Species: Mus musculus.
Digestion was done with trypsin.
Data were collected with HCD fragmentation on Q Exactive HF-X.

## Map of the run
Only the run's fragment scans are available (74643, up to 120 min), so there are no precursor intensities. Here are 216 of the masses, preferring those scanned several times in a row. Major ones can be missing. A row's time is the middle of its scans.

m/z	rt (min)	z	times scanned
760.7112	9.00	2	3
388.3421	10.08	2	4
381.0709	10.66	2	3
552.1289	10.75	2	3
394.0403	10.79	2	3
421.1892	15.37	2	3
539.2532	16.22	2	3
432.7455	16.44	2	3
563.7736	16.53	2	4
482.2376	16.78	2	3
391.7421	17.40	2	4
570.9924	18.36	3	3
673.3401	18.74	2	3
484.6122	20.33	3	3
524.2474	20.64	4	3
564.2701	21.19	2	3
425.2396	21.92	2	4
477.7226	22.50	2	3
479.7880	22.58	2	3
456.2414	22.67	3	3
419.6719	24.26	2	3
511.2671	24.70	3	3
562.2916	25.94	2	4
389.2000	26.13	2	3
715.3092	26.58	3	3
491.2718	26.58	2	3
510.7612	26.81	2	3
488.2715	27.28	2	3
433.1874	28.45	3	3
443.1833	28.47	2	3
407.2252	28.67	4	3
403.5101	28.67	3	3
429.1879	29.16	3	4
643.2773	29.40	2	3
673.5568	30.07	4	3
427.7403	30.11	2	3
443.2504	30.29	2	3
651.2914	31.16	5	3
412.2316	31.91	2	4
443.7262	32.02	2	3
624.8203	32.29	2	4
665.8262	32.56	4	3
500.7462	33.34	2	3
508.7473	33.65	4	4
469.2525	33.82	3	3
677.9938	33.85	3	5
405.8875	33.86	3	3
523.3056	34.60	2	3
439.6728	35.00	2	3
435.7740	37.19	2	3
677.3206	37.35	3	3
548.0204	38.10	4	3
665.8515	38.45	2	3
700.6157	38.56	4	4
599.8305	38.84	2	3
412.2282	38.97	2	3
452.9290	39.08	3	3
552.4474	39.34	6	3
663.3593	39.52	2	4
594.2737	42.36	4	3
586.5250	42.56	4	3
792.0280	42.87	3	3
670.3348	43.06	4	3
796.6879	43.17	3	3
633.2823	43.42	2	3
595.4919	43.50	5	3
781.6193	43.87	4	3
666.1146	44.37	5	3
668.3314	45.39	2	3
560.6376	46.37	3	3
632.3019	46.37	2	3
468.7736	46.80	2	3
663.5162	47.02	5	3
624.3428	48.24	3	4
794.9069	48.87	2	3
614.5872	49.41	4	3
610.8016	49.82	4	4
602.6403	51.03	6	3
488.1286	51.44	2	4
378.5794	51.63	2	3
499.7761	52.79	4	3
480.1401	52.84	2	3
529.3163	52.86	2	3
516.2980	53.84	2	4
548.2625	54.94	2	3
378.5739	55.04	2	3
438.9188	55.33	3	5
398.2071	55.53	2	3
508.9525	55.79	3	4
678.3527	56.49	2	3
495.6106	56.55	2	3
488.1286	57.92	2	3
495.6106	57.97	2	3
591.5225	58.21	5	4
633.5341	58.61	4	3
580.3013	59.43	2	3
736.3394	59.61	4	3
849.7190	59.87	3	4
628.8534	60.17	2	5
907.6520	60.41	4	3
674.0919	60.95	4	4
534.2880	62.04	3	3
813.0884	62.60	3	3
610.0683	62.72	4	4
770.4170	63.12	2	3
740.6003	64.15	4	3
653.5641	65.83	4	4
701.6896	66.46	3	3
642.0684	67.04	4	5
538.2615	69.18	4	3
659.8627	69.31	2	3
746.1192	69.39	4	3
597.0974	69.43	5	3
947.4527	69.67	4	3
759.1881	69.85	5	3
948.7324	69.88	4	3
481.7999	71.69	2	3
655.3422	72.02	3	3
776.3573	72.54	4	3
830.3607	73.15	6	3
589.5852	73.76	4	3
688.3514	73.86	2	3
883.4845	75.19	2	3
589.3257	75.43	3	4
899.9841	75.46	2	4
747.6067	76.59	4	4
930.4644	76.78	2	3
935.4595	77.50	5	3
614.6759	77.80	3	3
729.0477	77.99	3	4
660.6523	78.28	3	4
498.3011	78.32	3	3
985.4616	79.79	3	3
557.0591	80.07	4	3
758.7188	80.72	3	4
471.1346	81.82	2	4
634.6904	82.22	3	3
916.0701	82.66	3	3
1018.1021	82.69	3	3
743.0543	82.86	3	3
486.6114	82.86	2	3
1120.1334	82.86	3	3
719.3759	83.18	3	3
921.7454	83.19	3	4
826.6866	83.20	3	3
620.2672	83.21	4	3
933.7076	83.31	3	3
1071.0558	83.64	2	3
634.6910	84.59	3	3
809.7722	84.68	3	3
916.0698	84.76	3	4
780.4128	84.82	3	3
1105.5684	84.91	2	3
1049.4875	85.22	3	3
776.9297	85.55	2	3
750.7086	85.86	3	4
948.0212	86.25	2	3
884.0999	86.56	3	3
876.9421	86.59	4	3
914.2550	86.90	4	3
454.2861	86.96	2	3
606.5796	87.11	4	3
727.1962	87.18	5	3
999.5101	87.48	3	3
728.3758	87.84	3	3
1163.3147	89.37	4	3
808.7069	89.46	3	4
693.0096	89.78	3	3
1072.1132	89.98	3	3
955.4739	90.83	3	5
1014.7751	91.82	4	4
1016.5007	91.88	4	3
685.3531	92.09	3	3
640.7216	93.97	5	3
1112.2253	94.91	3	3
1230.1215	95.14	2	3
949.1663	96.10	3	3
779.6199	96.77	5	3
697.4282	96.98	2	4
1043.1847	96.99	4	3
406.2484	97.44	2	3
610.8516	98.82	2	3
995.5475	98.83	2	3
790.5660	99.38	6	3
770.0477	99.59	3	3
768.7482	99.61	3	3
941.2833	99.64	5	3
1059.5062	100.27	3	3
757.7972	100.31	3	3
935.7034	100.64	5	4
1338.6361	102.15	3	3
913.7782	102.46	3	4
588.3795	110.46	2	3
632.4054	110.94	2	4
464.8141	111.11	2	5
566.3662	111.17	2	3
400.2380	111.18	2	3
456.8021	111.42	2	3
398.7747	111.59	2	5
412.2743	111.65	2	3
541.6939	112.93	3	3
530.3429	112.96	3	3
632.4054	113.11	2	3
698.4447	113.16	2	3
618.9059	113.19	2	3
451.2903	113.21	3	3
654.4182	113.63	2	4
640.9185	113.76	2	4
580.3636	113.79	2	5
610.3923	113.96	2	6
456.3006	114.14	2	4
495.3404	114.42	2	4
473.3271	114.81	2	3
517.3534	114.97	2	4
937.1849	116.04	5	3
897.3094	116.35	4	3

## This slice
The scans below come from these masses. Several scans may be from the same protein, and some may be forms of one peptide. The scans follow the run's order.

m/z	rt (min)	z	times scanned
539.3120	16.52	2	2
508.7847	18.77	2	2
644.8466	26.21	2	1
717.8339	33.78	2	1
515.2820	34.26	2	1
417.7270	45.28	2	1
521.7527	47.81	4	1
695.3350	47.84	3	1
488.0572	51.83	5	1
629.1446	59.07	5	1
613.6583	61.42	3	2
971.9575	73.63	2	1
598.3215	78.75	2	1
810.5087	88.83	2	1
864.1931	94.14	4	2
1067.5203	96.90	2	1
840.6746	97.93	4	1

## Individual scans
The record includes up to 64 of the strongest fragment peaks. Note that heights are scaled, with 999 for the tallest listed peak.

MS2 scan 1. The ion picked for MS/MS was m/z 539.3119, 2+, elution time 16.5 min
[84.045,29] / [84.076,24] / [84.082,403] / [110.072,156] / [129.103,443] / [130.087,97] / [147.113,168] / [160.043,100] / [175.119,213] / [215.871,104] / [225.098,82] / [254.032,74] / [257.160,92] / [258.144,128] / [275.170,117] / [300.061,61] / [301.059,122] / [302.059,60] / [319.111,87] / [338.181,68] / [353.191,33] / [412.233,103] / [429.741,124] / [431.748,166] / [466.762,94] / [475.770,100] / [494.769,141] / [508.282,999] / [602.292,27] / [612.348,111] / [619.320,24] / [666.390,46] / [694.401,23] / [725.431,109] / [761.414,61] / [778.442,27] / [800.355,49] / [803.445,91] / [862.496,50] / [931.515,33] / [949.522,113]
What it could be: {"KSHLSIHQK": "99%"}
From: Zinc finger protein 989 (Zfp989, H3BLB0)
Fragment ions:
147.11,y1
275.17,y2
412.23,y3
612.35,y5
725.43,y6
862.50,y7
431.75,y7++
949.52,y8
353.19,b3
666.39,b6
803.45,b7
931.52,b8
129.10,y1-H2O
130.09,y1-NH3
257.16,y2-H2O
258.14,y2-NH3
508.28,y4-NH3
225.10,internal SH
338.18,internal SHL
84.05,Q-NH3 immonium
84.08,K-NH3 immonium
110.07,H immonium

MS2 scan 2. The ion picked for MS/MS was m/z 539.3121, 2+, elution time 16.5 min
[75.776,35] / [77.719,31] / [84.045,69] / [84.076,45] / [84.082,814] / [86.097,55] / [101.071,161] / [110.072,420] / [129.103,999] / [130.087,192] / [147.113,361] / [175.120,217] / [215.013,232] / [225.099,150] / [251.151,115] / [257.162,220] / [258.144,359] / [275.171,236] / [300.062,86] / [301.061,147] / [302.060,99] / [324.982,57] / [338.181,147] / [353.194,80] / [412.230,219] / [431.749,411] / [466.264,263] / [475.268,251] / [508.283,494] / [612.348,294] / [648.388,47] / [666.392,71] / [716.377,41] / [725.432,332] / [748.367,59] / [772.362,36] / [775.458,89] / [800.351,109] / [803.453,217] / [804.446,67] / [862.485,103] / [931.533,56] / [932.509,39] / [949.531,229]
The same precursor as scan 1 and at about the same time. Shared peaks include that scan's y1, y2, y3, y5, y6, y7, y7++ and y8.
What it could be: {"KSHLSIHQK": "99%"}
From: Zinc finger protein 989 (Zfp989, H3BLB0)
Fragment ions:
147.11,y1
275.17,y2
412.23,y3
612.35,y5
725.43,y6
862.49,y7
431.75,y7++
949.53,y8
475.27,y8++
353.19,b3
666.39,b6
803.45,b7
466.26,b8++
129.10,y1-H2O
130.09,y1-NH3
257.16,y2-H2O
258.14,y2-NH3
508.28,y4-NH3
932.51,y8-NH3
648.39,b6-H2O
775.46,a7
225.10,internal SH
251.15,internal HL
338.18,internal SHL
84.05,Q-NH3 immonium
84.08,K-NH3 immonium
86.10,L/I immonium
101.07,Q immonium
110.07,H immonium

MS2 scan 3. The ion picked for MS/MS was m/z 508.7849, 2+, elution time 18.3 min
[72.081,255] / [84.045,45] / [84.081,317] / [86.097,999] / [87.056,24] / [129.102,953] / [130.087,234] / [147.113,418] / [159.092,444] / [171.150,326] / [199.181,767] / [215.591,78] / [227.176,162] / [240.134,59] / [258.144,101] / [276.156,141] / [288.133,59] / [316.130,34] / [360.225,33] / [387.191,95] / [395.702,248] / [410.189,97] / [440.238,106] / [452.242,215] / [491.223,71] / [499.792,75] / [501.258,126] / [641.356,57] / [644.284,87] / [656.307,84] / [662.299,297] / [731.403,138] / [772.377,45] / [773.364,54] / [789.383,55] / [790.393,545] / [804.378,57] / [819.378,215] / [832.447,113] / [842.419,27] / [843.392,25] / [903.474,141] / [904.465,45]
What it could be: {"LLKEQEEK": "98%"}
From: RNA polymerase-associated protein CTR9 homolog (Ctr9, Q62018)
Fragment ions:
147.11,y1
276.16,y2
662.30,y5
790.39,y6
395.70,y6++
903.47,y7
452.24,y7++
227.18,b2
129.10,y1-H2O
130.09,y1-NH3
258.14,y2-H2O
387.19,y3-H2O
644.28,y5-H2O
772.38,y6-H2O
773.36,y6-NH3
199.18,a2
84.05,E-H2O immonium
84.08,K-NH3 immonium
86.10,L/I immonium

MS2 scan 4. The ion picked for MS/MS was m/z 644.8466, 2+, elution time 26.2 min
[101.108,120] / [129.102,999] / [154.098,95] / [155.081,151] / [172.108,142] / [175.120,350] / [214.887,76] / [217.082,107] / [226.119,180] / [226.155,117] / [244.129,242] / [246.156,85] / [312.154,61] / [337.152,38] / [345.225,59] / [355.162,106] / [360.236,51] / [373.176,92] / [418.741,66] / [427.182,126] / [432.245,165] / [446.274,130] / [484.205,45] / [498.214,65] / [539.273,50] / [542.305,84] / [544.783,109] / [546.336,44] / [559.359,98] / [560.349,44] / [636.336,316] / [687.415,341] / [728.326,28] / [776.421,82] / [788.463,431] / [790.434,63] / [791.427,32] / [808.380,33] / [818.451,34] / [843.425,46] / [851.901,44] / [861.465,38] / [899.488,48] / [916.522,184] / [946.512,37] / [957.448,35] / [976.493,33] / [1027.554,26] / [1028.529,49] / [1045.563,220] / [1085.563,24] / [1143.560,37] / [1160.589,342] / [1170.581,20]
What it could be: {"KDEQTGAITVAR": "99%"}
From: MAGUK p55 subfamily member 7 (Mpp7, Q8BVD5)
Fragment ions:
175.12,y1
246.16,y2
345.23,y3
446.27,y4
559.36,y5
687.42,y7
788.46,y8
916.52,y9
1045.56,y10
1160.59,y11
244.13,b2
373.18,b3
843.43,b8
899.49,y9-NH3
1027.55,y10-H2O
1028.53,y10-NH3
1143.56,y11-NH3
226.12,b2-H2O
355.16,b3-H2O
484.21,b4-NH3
101.11,a1
636.34,prec-NH3++

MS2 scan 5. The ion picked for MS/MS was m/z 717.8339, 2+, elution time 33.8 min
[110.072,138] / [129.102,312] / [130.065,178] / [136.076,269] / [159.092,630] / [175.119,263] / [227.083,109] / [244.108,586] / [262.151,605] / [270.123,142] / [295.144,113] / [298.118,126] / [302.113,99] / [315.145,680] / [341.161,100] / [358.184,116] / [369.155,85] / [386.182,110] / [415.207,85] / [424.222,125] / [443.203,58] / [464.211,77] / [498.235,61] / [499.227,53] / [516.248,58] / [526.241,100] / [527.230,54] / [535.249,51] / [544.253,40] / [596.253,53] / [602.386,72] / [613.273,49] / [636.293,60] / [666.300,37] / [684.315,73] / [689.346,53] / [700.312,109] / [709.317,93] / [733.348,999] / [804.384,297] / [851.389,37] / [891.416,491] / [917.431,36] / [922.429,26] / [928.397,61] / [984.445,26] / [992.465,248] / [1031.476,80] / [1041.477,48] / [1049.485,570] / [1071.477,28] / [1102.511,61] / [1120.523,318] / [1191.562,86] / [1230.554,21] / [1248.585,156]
What it could be: {"WGAAGTSAPTASDSR": "99%"}
From: Poly(ADP-ribose) glycohydrolase (Parg, O88622)
Fragment ions:
175.12,y1
262.15,y2
464.21,y4
535.25,y5
636.29,y6
733.35,y7
804.38,y8
891.42,y9
992.47,y10
1049.49,y11
1120.52,y12
1191.56,y13
1248.59,y14
244.11,b2
315.15,b3
386.18,b4
443.20,b5
544.25,b6
1031.48,y11-H2O
1102.51,y12-H2O
526.24,b6-H2O
613.27,b7-H2O
684.32,b8-H2O
415.21,a5
709.32,prec-NH3++
159.09,W immonium

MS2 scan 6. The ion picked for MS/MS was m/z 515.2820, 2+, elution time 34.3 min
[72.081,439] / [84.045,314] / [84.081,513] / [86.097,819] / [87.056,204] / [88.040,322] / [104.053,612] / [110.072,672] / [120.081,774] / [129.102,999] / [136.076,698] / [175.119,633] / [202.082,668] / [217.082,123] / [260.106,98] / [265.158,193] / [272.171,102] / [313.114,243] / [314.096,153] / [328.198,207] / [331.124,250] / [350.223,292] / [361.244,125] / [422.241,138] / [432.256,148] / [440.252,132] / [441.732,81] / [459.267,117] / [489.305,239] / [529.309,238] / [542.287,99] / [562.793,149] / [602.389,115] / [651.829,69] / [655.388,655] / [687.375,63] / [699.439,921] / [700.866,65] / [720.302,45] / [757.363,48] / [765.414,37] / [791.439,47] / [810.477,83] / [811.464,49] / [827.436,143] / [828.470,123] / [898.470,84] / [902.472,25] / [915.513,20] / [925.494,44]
What it could be: {"NSEPLGATIK": "99%"}
From: MAGUK p55 subfamily member 7 (Mpp7, Q8BVD5)
Fragment ions:
361.24,y3
489.31,y5
602.39,y6
699.44,y7
350.22,y7++
915.51,y9
202.08,b2
331.12,b3
129.10,y1-H2O
810.48,y8-H2O
313.11,b3-H2O
314.10,b3-NH3
87.06,a1
440.25,internal PLGAT
84.05,E-H2O immonium
84.08,K-NH3 immonium
86.10,L/I immonium

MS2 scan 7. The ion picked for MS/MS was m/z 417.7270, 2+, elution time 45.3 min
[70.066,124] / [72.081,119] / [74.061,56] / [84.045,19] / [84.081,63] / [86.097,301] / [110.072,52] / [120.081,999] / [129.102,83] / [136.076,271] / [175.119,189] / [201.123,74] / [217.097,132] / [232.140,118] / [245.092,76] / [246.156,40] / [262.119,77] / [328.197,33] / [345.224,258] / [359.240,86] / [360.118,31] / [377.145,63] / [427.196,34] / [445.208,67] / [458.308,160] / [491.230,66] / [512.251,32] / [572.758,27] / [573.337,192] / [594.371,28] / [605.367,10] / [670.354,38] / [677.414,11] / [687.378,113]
What it could be: {"FNDILGR": "99%"}
From: Casein kinase II subunit alpha (Csnk2a1, Q60737)
Fragment ions:
175.12,y1
232.14,y2
345.22,y3
458.31,y4
573.34,y5
687.38,y6
262.12,b2
377.15,b3
328.20,y3-NH3
670.35,y6-NH3
245.09,b2-NH3
360.12,b3-NH3
86.10,L/I immonium
120.08,F immonium

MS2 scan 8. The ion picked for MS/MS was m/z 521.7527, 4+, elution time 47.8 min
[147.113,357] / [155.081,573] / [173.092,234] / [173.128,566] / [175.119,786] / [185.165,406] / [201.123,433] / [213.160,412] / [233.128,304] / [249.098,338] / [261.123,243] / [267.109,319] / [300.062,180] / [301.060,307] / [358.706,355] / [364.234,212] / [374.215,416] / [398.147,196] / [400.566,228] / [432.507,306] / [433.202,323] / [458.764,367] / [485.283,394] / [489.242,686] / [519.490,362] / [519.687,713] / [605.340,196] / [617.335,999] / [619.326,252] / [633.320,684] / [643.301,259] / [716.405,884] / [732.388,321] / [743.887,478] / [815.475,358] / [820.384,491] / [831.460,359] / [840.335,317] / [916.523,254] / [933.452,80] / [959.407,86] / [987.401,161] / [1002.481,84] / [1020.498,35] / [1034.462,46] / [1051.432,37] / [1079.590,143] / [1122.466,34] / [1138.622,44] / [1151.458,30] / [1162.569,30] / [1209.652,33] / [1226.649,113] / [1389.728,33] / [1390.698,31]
What it could be: {"EAMEHPYFYTVVKDQAR": "99%"}
From: Casein kinase II subunit alpha (Csnk2a1, Q60737)
Fragment ions:
175.12,y1
374.22,y3
489.24,y4
617.34,y5
716.41,y6
358.71,y6++
815.48,y7
916.52,y8
458.76,y8++
1079.59,y9
1226.65,y10
1389.73,y11
743.89,y12++
933.45,y15-H2O++
840.34,b7-H2O
987.40,b8-H2O
173.09,a2
398.15,internal MEH
Further peaks fit a co-eluting peptide: LIHPDEDISLEER/3 at m/z 522.60, with b3 364.23, y3 433.20, y5 633.32, b7 820.38, b9 1020.50

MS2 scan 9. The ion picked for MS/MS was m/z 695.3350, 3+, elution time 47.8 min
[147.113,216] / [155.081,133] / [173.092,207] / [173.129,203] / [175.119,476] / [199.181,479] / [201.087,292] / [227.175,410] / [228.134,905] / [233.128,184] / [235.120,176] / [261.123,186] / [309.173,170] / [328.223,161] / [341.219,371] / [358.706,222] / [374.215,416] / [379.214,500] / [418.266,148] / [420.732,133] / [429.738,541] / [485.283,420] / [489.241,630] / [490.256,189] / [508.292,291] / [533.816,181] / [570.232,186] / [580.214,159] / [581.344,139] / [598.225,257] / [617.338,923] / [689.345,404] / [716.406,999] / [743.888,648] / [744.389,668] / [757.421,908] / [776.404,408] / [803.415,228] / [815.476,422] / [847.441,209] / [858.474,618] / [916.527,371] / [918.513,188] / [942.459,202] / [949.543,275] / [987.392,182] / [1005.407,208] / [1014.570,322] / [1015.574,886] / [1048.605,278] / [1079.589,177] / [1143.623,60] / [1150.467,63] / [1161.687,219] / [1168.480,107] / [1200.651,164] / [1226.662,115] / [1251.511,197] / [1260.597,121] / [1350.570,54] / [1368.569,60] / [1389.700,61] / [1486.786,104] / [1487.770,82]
The same neutral mass as scan 8, at another charge and at about the same time. The peaks in common include that scan's y5, y6, y6++, y7, y8, y9, y10 and y12++.
What it could be: {"EAMEHPYFYTVVKDQAR": "99%"}
From: Casein kinase II subunit alpha (Csnk2a1, Q60737)
Fragment ions:
175.12,y1
374.22,y3
489.24,y4
617.34,y5
309.17,y5++
716.41,y6
358.71,y6++
815.48,y7
916.53,y8
1079.59,y9
1226.66,y10
1486.79,y12
743.89,y12++
942.46,y15++
201.09,b2
598.23,b5
1005.41,b8
1168.48,b9
803.42,y13-H2O++
580.21,b5-H2O
987.39,b8-H2O
1150.47,b9-H2O
1251.51,b10-H2O
1350.57,b11-H2O
173.09,a2
570.23,a5
233.13,internal PY-CO
235.12,internal HP
261.12,internal PY
744.39,y12++ 13C
Further peaks fit a co-eluting peptide: VQIVYKPVDLSK/2 at m/z 694.91, with y1 147.11, b2 228.13, b3 341.22, y8 949.54, y9 1048.61, y10 1161.69

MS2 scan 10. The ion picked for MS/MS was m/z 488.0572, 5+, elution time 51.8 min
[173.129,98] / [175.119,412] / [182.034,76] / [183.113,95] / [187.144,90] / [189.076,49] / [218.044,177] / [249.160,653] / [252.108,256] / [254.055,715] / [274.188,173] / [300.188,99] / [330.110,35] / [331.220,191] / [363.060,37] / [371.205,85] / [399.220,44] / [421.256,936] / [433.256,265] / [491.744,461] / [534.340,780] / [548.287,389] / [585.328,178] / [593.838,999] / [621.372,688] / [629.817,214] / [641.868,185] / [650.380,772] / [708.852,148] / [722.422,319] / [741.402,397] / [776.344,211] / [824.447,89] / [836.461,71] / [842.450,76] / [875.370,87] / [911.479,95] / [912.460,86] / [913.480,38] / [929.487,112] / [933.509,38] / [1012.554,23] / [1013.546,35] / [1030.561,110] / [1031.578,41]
What it could be: no confident match
A peptide near this m/z would explain some peaks: YLRPPNTSLFVR/3 at m/z 488.28, with y1 175.12, y2 274.19, y3 421.26, b3 433.26, y4 534.34, y5 621.37, y6 722.42, b6 741.40, y7 836.46, b7 842.45, b8 929.49, y8 933.51, y9 1030.56

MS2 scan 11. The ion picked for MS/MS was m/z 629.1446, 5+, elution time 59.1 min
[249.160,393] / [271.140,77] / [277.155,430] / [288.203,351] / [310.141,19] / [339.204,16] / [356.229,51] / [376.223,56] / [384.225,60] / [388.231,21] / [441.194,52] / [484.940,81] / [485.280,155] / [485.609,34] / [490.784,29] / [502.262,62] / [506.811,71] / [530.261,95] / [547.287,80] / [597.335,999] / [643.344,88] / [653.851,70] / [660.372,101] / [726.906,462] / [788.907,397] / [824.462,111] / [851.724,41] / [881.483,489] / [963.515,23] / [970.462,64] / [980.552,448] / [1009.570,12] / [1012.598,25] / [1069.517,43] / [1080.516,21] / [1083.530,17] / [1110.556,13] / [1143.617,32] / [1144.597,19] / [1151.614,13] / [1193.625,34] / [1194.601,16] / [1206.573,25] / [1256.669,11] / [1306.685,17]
What it could be: {"SGLIHVGDELREVNGIPVEDKRPEEIIK": "60%", "something else": "40%"}
From: MAGUK p55 subfamily member 7 (Mpp7, Q8BVD5), if the peptide is right
Fragment ions:
1012.60,y8
506.81,y8++
1256.67,y10
726.91,y12++
484.94,y12+++
1306.69,b12
653.85,b12++
788.91,b15++
502.26,b10-H2O++
271.14,internal VNG
384.23,internal VNGI
441.19,internal PVED
Further peaks fit a co-eluting peptide: IYVGNLPPDIR/2 at m/z 628.85, with b2 277.16, y2 288.20, b3 376.22, b5 547.29, y5 597.34, b6 660.37, y7 824.46, y8 881.48, y9 980.55, y10 1143.62

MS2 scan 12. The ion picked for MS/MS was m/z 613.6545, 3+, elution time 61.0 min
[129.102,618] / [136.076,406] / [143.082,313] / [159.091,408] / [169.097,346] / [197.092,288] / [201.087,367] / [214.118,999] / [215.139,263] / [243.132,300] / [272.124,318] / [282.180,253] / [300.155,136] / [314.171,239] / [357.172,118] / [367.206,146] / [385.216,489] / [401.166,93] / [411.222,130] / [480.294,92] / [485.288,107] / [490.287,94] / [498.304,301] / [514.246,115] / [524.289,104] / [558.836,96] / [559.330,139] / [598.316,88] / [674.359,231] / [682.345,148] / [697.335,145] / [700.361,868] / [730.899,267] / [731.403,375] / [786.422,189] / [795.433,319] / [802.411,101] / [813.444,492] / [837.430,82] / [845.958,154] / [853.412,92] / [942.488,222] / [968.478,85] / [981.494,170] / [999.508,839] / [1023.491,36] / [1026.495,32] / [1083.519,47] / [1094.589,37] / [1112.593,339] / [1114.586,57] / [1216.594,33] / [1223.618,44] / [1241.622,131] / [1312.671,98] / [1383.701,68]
What it could be: {"VNLEAAELGEISDIHTK": "99%"}
From: Serine/threonine-protein kinase TBK1 (Tbk1, Q9WUN2)
Fragment ions:
385.22,y3
498.30,y4
700.36,y6
813.44,y7
942.49,y8
999.51,y9
1112.59,y10
1241.62,y11
1312.67,y12
1383.70,y13
214.12,b2
598.32,b6
1026.50,b10
129.10,y1-H2O
367.21,y3-H2O
480.29,y4-H2O
682.35,y6-H2O
795.43,y7-H2O
981.49,y9-H2O
1094.59,y10-H2O
1223.62,y11-H2O
197.09,b2-NH3
143.08,internal AA
201.09,internal EA
215.14,internal LE-CO
243.13,internal LE
272.12,internal EAA
300.16,internal ELG
314.17,internal LEA
401.17,internal EAAE

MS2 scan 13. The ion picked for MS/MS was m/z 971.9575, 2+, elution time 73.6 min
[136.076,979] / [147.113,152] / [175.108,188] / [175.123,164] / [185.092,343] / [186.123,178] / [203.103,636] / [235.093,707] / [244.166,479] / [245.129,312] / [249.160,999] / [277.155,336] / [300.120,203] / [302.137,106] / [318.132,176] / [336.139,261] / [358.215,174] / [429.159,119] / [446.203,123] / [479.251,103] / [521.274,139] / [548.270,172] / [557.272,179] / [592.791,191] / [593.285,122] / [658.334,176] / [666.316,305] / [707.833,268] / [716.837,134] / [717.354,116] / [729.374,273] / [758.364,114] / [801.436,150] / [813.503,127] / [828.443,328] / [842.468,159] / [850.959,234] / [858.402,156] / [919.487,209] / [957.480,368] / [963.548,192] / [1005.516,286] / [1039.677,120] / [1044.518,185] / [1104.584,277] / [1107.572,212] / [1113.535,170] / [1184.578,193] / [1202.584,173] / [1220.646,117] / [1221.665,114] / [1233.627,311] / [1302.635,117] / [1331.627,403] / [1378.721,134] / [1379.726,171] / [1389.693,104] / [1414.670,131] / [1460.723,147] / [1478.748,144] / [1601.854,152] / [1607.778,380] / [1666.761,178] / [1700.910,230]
What it could be: {"LYPFIYHAVESSAETTD": "99%"}
From: Poly(ADP-ribose) glycohydrolase (Parg, O88622)
Fragment ions:
235.09,y2
336.14,y3
1666.76,y15
277.16,b2
521.27,b4
1005.52,b8
1104.58,b9
1233.63,b10
1478.75,b13
1607.78,b14
318.13,y3-H2O
1302.64,b11-H2O
1389.69,b12-H2O
1460.72,b13-H2O
249.16,a2
302.14,internal AET
358.22,internal PFI
658.33,internal PFIYH
729.37,internal PFIYHA
136.08,Y immonium
Further peaks fit a co-eluting peptide: NVSYVSAISTPIFSAQEK/2 at m/z 971.00, with y1 147.11, y8 919.49, y10 1107.57, y11 1220.65, y13 1378.72, b13 1379.73

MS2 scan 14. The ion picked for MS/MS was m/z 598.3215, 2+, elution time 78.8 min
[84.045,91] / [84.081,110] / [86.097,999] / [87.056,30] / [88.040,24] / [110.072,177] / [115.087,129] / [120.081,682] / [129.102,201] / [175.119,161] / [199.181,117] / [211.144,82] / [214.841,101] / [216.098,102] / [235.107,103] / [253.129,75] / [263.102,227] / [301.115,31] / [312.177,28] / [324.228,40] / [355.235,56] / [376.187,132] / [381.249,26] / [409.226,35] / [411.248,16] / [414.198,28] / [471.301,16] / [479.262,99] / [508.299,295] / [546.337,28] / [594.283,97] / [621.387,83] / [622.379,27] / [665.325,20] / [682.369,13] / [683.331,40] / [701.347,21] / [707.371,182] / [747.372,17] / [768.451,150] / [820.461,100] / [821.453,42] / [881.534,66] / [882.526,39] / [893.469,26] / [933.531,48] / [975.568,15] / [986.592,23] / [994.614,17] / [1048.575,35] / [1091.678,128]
What it could be: {"FDLLLDGQFK": "99%"}
From: Lipoyl amidotransferase LIPT1, mitochondrial (Lipt1, Q8VCM4)
Fragment ions:
479.26,y4
594.28,y5
707.37,y6
820.46,y7
933.53,y8
1048.58,y9
263.10,b2
376.19,b3
129.10,y1-H2O
235.11,a2
301.12,internal DGQ
414.20,internal LDGQ
84.05,Q-NH3 immonium
84.08,K-NH3 immonium
86.10,L/I immonium
88.04,D immonium
120.08,F immonium

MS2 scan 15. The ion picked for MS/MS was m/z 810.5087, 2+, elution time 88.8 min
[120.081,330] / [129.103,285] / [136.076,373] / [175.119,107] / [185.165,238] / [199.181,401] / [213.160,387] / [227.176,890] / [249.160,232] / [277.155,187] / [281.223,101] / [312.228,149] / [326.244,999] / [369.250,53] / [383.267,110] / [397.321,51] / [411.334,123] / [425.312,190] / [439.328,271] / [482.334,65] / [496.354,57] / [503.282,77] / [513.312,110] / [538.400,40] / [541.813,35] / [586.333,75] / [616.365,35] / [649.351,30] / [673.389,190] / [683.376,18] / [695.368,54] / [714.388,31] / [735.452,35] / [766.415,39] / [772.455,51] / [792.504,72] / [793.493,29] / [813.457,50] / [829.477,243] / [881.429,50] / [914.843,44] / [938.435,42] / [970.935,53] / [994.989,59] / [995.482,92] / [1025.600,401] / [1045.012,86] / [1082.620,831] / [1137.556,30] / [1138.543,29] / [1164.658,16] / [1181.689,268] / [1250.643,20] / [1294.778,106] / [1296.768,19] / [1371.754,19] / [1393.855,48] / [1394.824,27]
What it could be: {"LIVLVGPVGVGLNELK": "99%"}
From: MAGUK p55 subfamily member 7 (Mpp7, Q8BVD5)
Fragment ions:
503.28,y4
616.37,y5
673.39,y6
772.46,y7
829.48,y8
1025.60,y10
1082.62,y11
541.81,y11++
1181.69,y12
1294.78,y13
1393.86,y14
227.18,b2
326.24,b3
439.33,b4
538.40,b5
129.10,y1-H2O
1164.66,y12-NH3
199.18,a2
411.33,a4
185.17,internal IV-CO
213.16,internal IV
312.23,internal VLV
369.25,internal VLVG
425.31,internal IVLV

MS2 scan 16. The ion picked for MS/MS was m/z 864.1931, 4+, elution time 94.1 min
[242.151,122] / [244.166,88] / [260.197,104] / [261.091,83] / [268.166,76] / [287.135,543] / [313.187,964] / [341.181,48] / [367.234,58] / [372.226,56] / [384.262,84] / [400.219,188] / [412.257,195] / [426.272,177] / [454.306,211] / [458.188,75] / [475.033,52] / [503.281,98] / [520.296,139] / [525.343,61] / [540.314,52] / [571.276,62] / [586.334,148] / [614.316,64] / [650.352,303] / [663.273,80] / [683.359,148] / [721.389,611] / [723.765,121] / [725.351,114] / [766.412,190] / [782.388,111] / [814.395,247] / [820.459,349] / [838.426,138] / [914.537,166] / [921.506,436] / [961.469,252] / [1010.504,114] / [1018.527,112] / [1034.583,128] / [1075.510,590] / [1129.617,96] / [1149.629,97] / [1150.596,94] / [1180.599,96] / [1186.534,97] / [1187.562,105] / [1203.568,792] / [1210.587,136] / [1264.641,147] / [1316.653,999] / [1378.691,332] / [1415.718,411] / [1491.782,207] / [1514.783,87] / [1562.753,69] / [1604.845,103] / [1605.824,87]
What it could be: {"SAQIMESQYGHLFDKIIINDDLTVAFNELK as its M+1 isotope": "90%"}
From: MAGUK p55 subfamily member 7 (Mpp7, Q8BVD5)
Fragment ions:
260.20,y2
503.28,y4
650.35,y5
721.39,y6
820.46,y7
921.51,y8
1034.58,y9
1149.63,y10
1264.64,y11
1378.69,y12
1491.78,y13
1604.85,y14
1018.53,y26+++
287.14,b3
400.22,b4
372.23,a4
313.19,internal AQI
454.31,internal IIIN
458.19,internal INDD

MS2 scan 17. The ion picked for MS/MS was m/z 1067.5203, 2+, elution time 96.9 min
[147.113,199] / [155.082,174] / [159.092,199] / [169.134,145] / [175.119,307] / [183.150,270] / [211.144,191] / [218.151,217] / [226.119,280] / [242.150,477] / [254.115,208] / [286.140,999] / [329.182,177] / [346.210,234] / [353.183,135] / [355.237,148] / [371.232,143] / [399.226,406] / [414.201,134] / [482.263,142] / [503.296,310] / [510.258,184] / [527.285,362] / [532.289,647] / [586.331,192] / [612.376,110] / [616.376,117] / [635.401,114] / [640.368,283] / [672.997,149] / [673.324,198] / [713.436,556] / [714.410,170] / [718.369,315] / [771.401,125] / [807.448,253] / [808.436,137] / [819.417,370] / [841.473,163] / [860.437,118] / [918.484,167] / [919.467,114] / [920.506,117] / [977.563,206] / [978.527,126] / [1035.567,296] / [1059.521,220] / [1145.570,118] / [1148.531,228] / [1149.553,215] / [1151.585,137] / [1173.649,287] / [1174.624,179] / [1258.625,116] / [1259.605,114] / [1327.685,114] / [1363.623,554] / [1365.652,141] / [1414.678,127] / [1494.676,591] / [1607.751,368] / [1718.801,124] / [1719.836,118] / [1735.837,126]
What it could be: {"GDILQIMSQDDVTWWQAK": "99%"}
From: MAGUK p55 subfamily member 7 (Mpp7, Q8BVD5)
Fragment ions:
147.11,y1
218.15,y2
346.21,y3
532.29,y4
718.37,y5
819.42,y6
918.48,y7
1148.53,y9
1363.62,y11
1494.68,y12
1607.75,y13
1735.84,y14
286.14,b3
399.23,b4
527.29,b5
640.37,b6
771.40,b7
329.18,y3-NH3
1718.80,y14-NH3
510.26,b5-NH3
371.23,a4
612.38,a6
242.15,internal LQ
355.24,internal ILQ
159.09,W immonium

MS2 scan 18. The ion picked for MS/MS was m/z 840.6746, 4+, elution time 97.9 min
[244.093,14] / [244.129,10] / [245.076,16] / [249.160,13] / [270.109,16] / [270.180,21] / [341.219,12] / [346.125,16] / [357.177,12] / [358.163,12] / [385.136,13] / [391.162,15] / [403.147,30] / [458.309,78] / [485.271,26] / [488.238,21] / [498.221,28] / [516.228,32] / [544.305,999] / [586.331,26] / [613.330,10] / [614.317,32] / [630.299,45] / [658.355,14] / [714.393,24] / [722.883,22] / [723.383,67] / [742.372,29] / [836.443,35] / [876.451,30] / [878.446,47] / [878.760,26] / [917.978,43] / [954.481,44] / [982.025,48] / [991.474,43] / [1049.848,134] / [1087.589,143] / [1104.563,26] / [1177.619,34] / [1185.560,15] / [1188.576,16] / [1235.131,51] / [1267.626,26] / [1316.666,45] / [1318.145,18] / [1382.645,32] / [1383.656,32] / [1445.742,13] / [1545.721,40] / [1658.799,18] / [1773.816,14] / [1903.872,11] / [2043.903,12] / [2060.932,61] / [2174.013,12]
What it could be: {"VLGTEDLYDYIDKYNIELDPRFNDILGR": "90%"}
From: Casein kinase II subunit alpha (Csnk2a1, Q60737)
Fragment ions:
458.31,y4
1087.59,y9
544.31,y9++
658.36,y11++
722.88,y12++
836.44,y14++
917.98,y15++
982.03,y16++
1177.62,y19++
1235.13,y20++
1316.67,y21++
1049.85,y26+++
270.18,b3
1185.56,b20++
244.13,internal DK
245.08,internal ED
346.13,internal TED
357.18,internal NIE
358.16,internal EDL
403.15,internal GTED
630.30,internal PRFND

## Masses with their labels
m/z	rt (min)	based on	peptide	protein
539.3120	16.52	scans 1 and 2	KSHLSIHQK	Zfp989
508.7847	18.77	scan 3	LLKEQEEK	Ctr9
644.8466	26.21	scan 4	KDEQTGAITVAR	Mpp7
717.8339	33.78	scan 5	WGAAGTSAPTASDSR	Parg
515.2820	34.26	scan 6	NSEPLGATIK	Mpp7
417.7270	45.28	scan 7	FNDILGR	Csnk2a1
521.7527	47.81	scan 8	EAMEHPYFYTVVKDQAR	Csnk2a1
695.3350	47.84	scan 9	EAMEHPYFYTVVKDQAR	Csnk2a1
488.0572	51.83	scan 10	unknown	-
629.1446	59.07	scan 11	SGLIHVGDELREVNGIPVEDKRPEEIIK (uncertain)	Mpp7, if the peptide is right
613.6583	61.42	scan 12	VNLEAAELGEISDIHTK	Tbk1
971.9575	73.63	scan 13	LYPFIYHAVESSAETTD	Parg
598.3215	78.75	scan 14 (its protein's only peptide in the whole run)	FDLLLDGQFK	Lipt1 (rests on one peptide)
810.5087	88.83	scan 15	LIVLVGPVGVGLNELK	Mpp7
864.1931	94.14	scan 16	SAQIMESQYGHLFDKIIINDDLTVAFNELK as its M+1 isotope	Mpp7
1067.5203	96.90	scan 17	GDILQIMSQDDVTWWQAK	Mpp7
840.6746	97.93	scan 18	VLGTEDLYDYIDKYNIELDPRFNDILGR	Csnk2a1

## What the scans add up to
- Scans 4, 6, 15, 16 and 17: 5 peptides of MAGUK p55 subfamily member 7 (Mpp7, Q8BVD5). These scans cover residues 145-166, 259-276, 370-385 and 527-556 of its 576 residues. Scan 11 may belong here too.
- Scans 5 and 13: 2 peptides of Poly(ADP-ribose) glycohydrolase (Parg, O88622). These scans cover residues 16-30 and 945-961 of its 969 residues.
- Scans 7, 8, 9 and 18: 3 peptides of Casein kinase II subunit alpha (Csnk2a1, Q60737). These scans cover residues 248-275 and 317-333 of its 391 residues.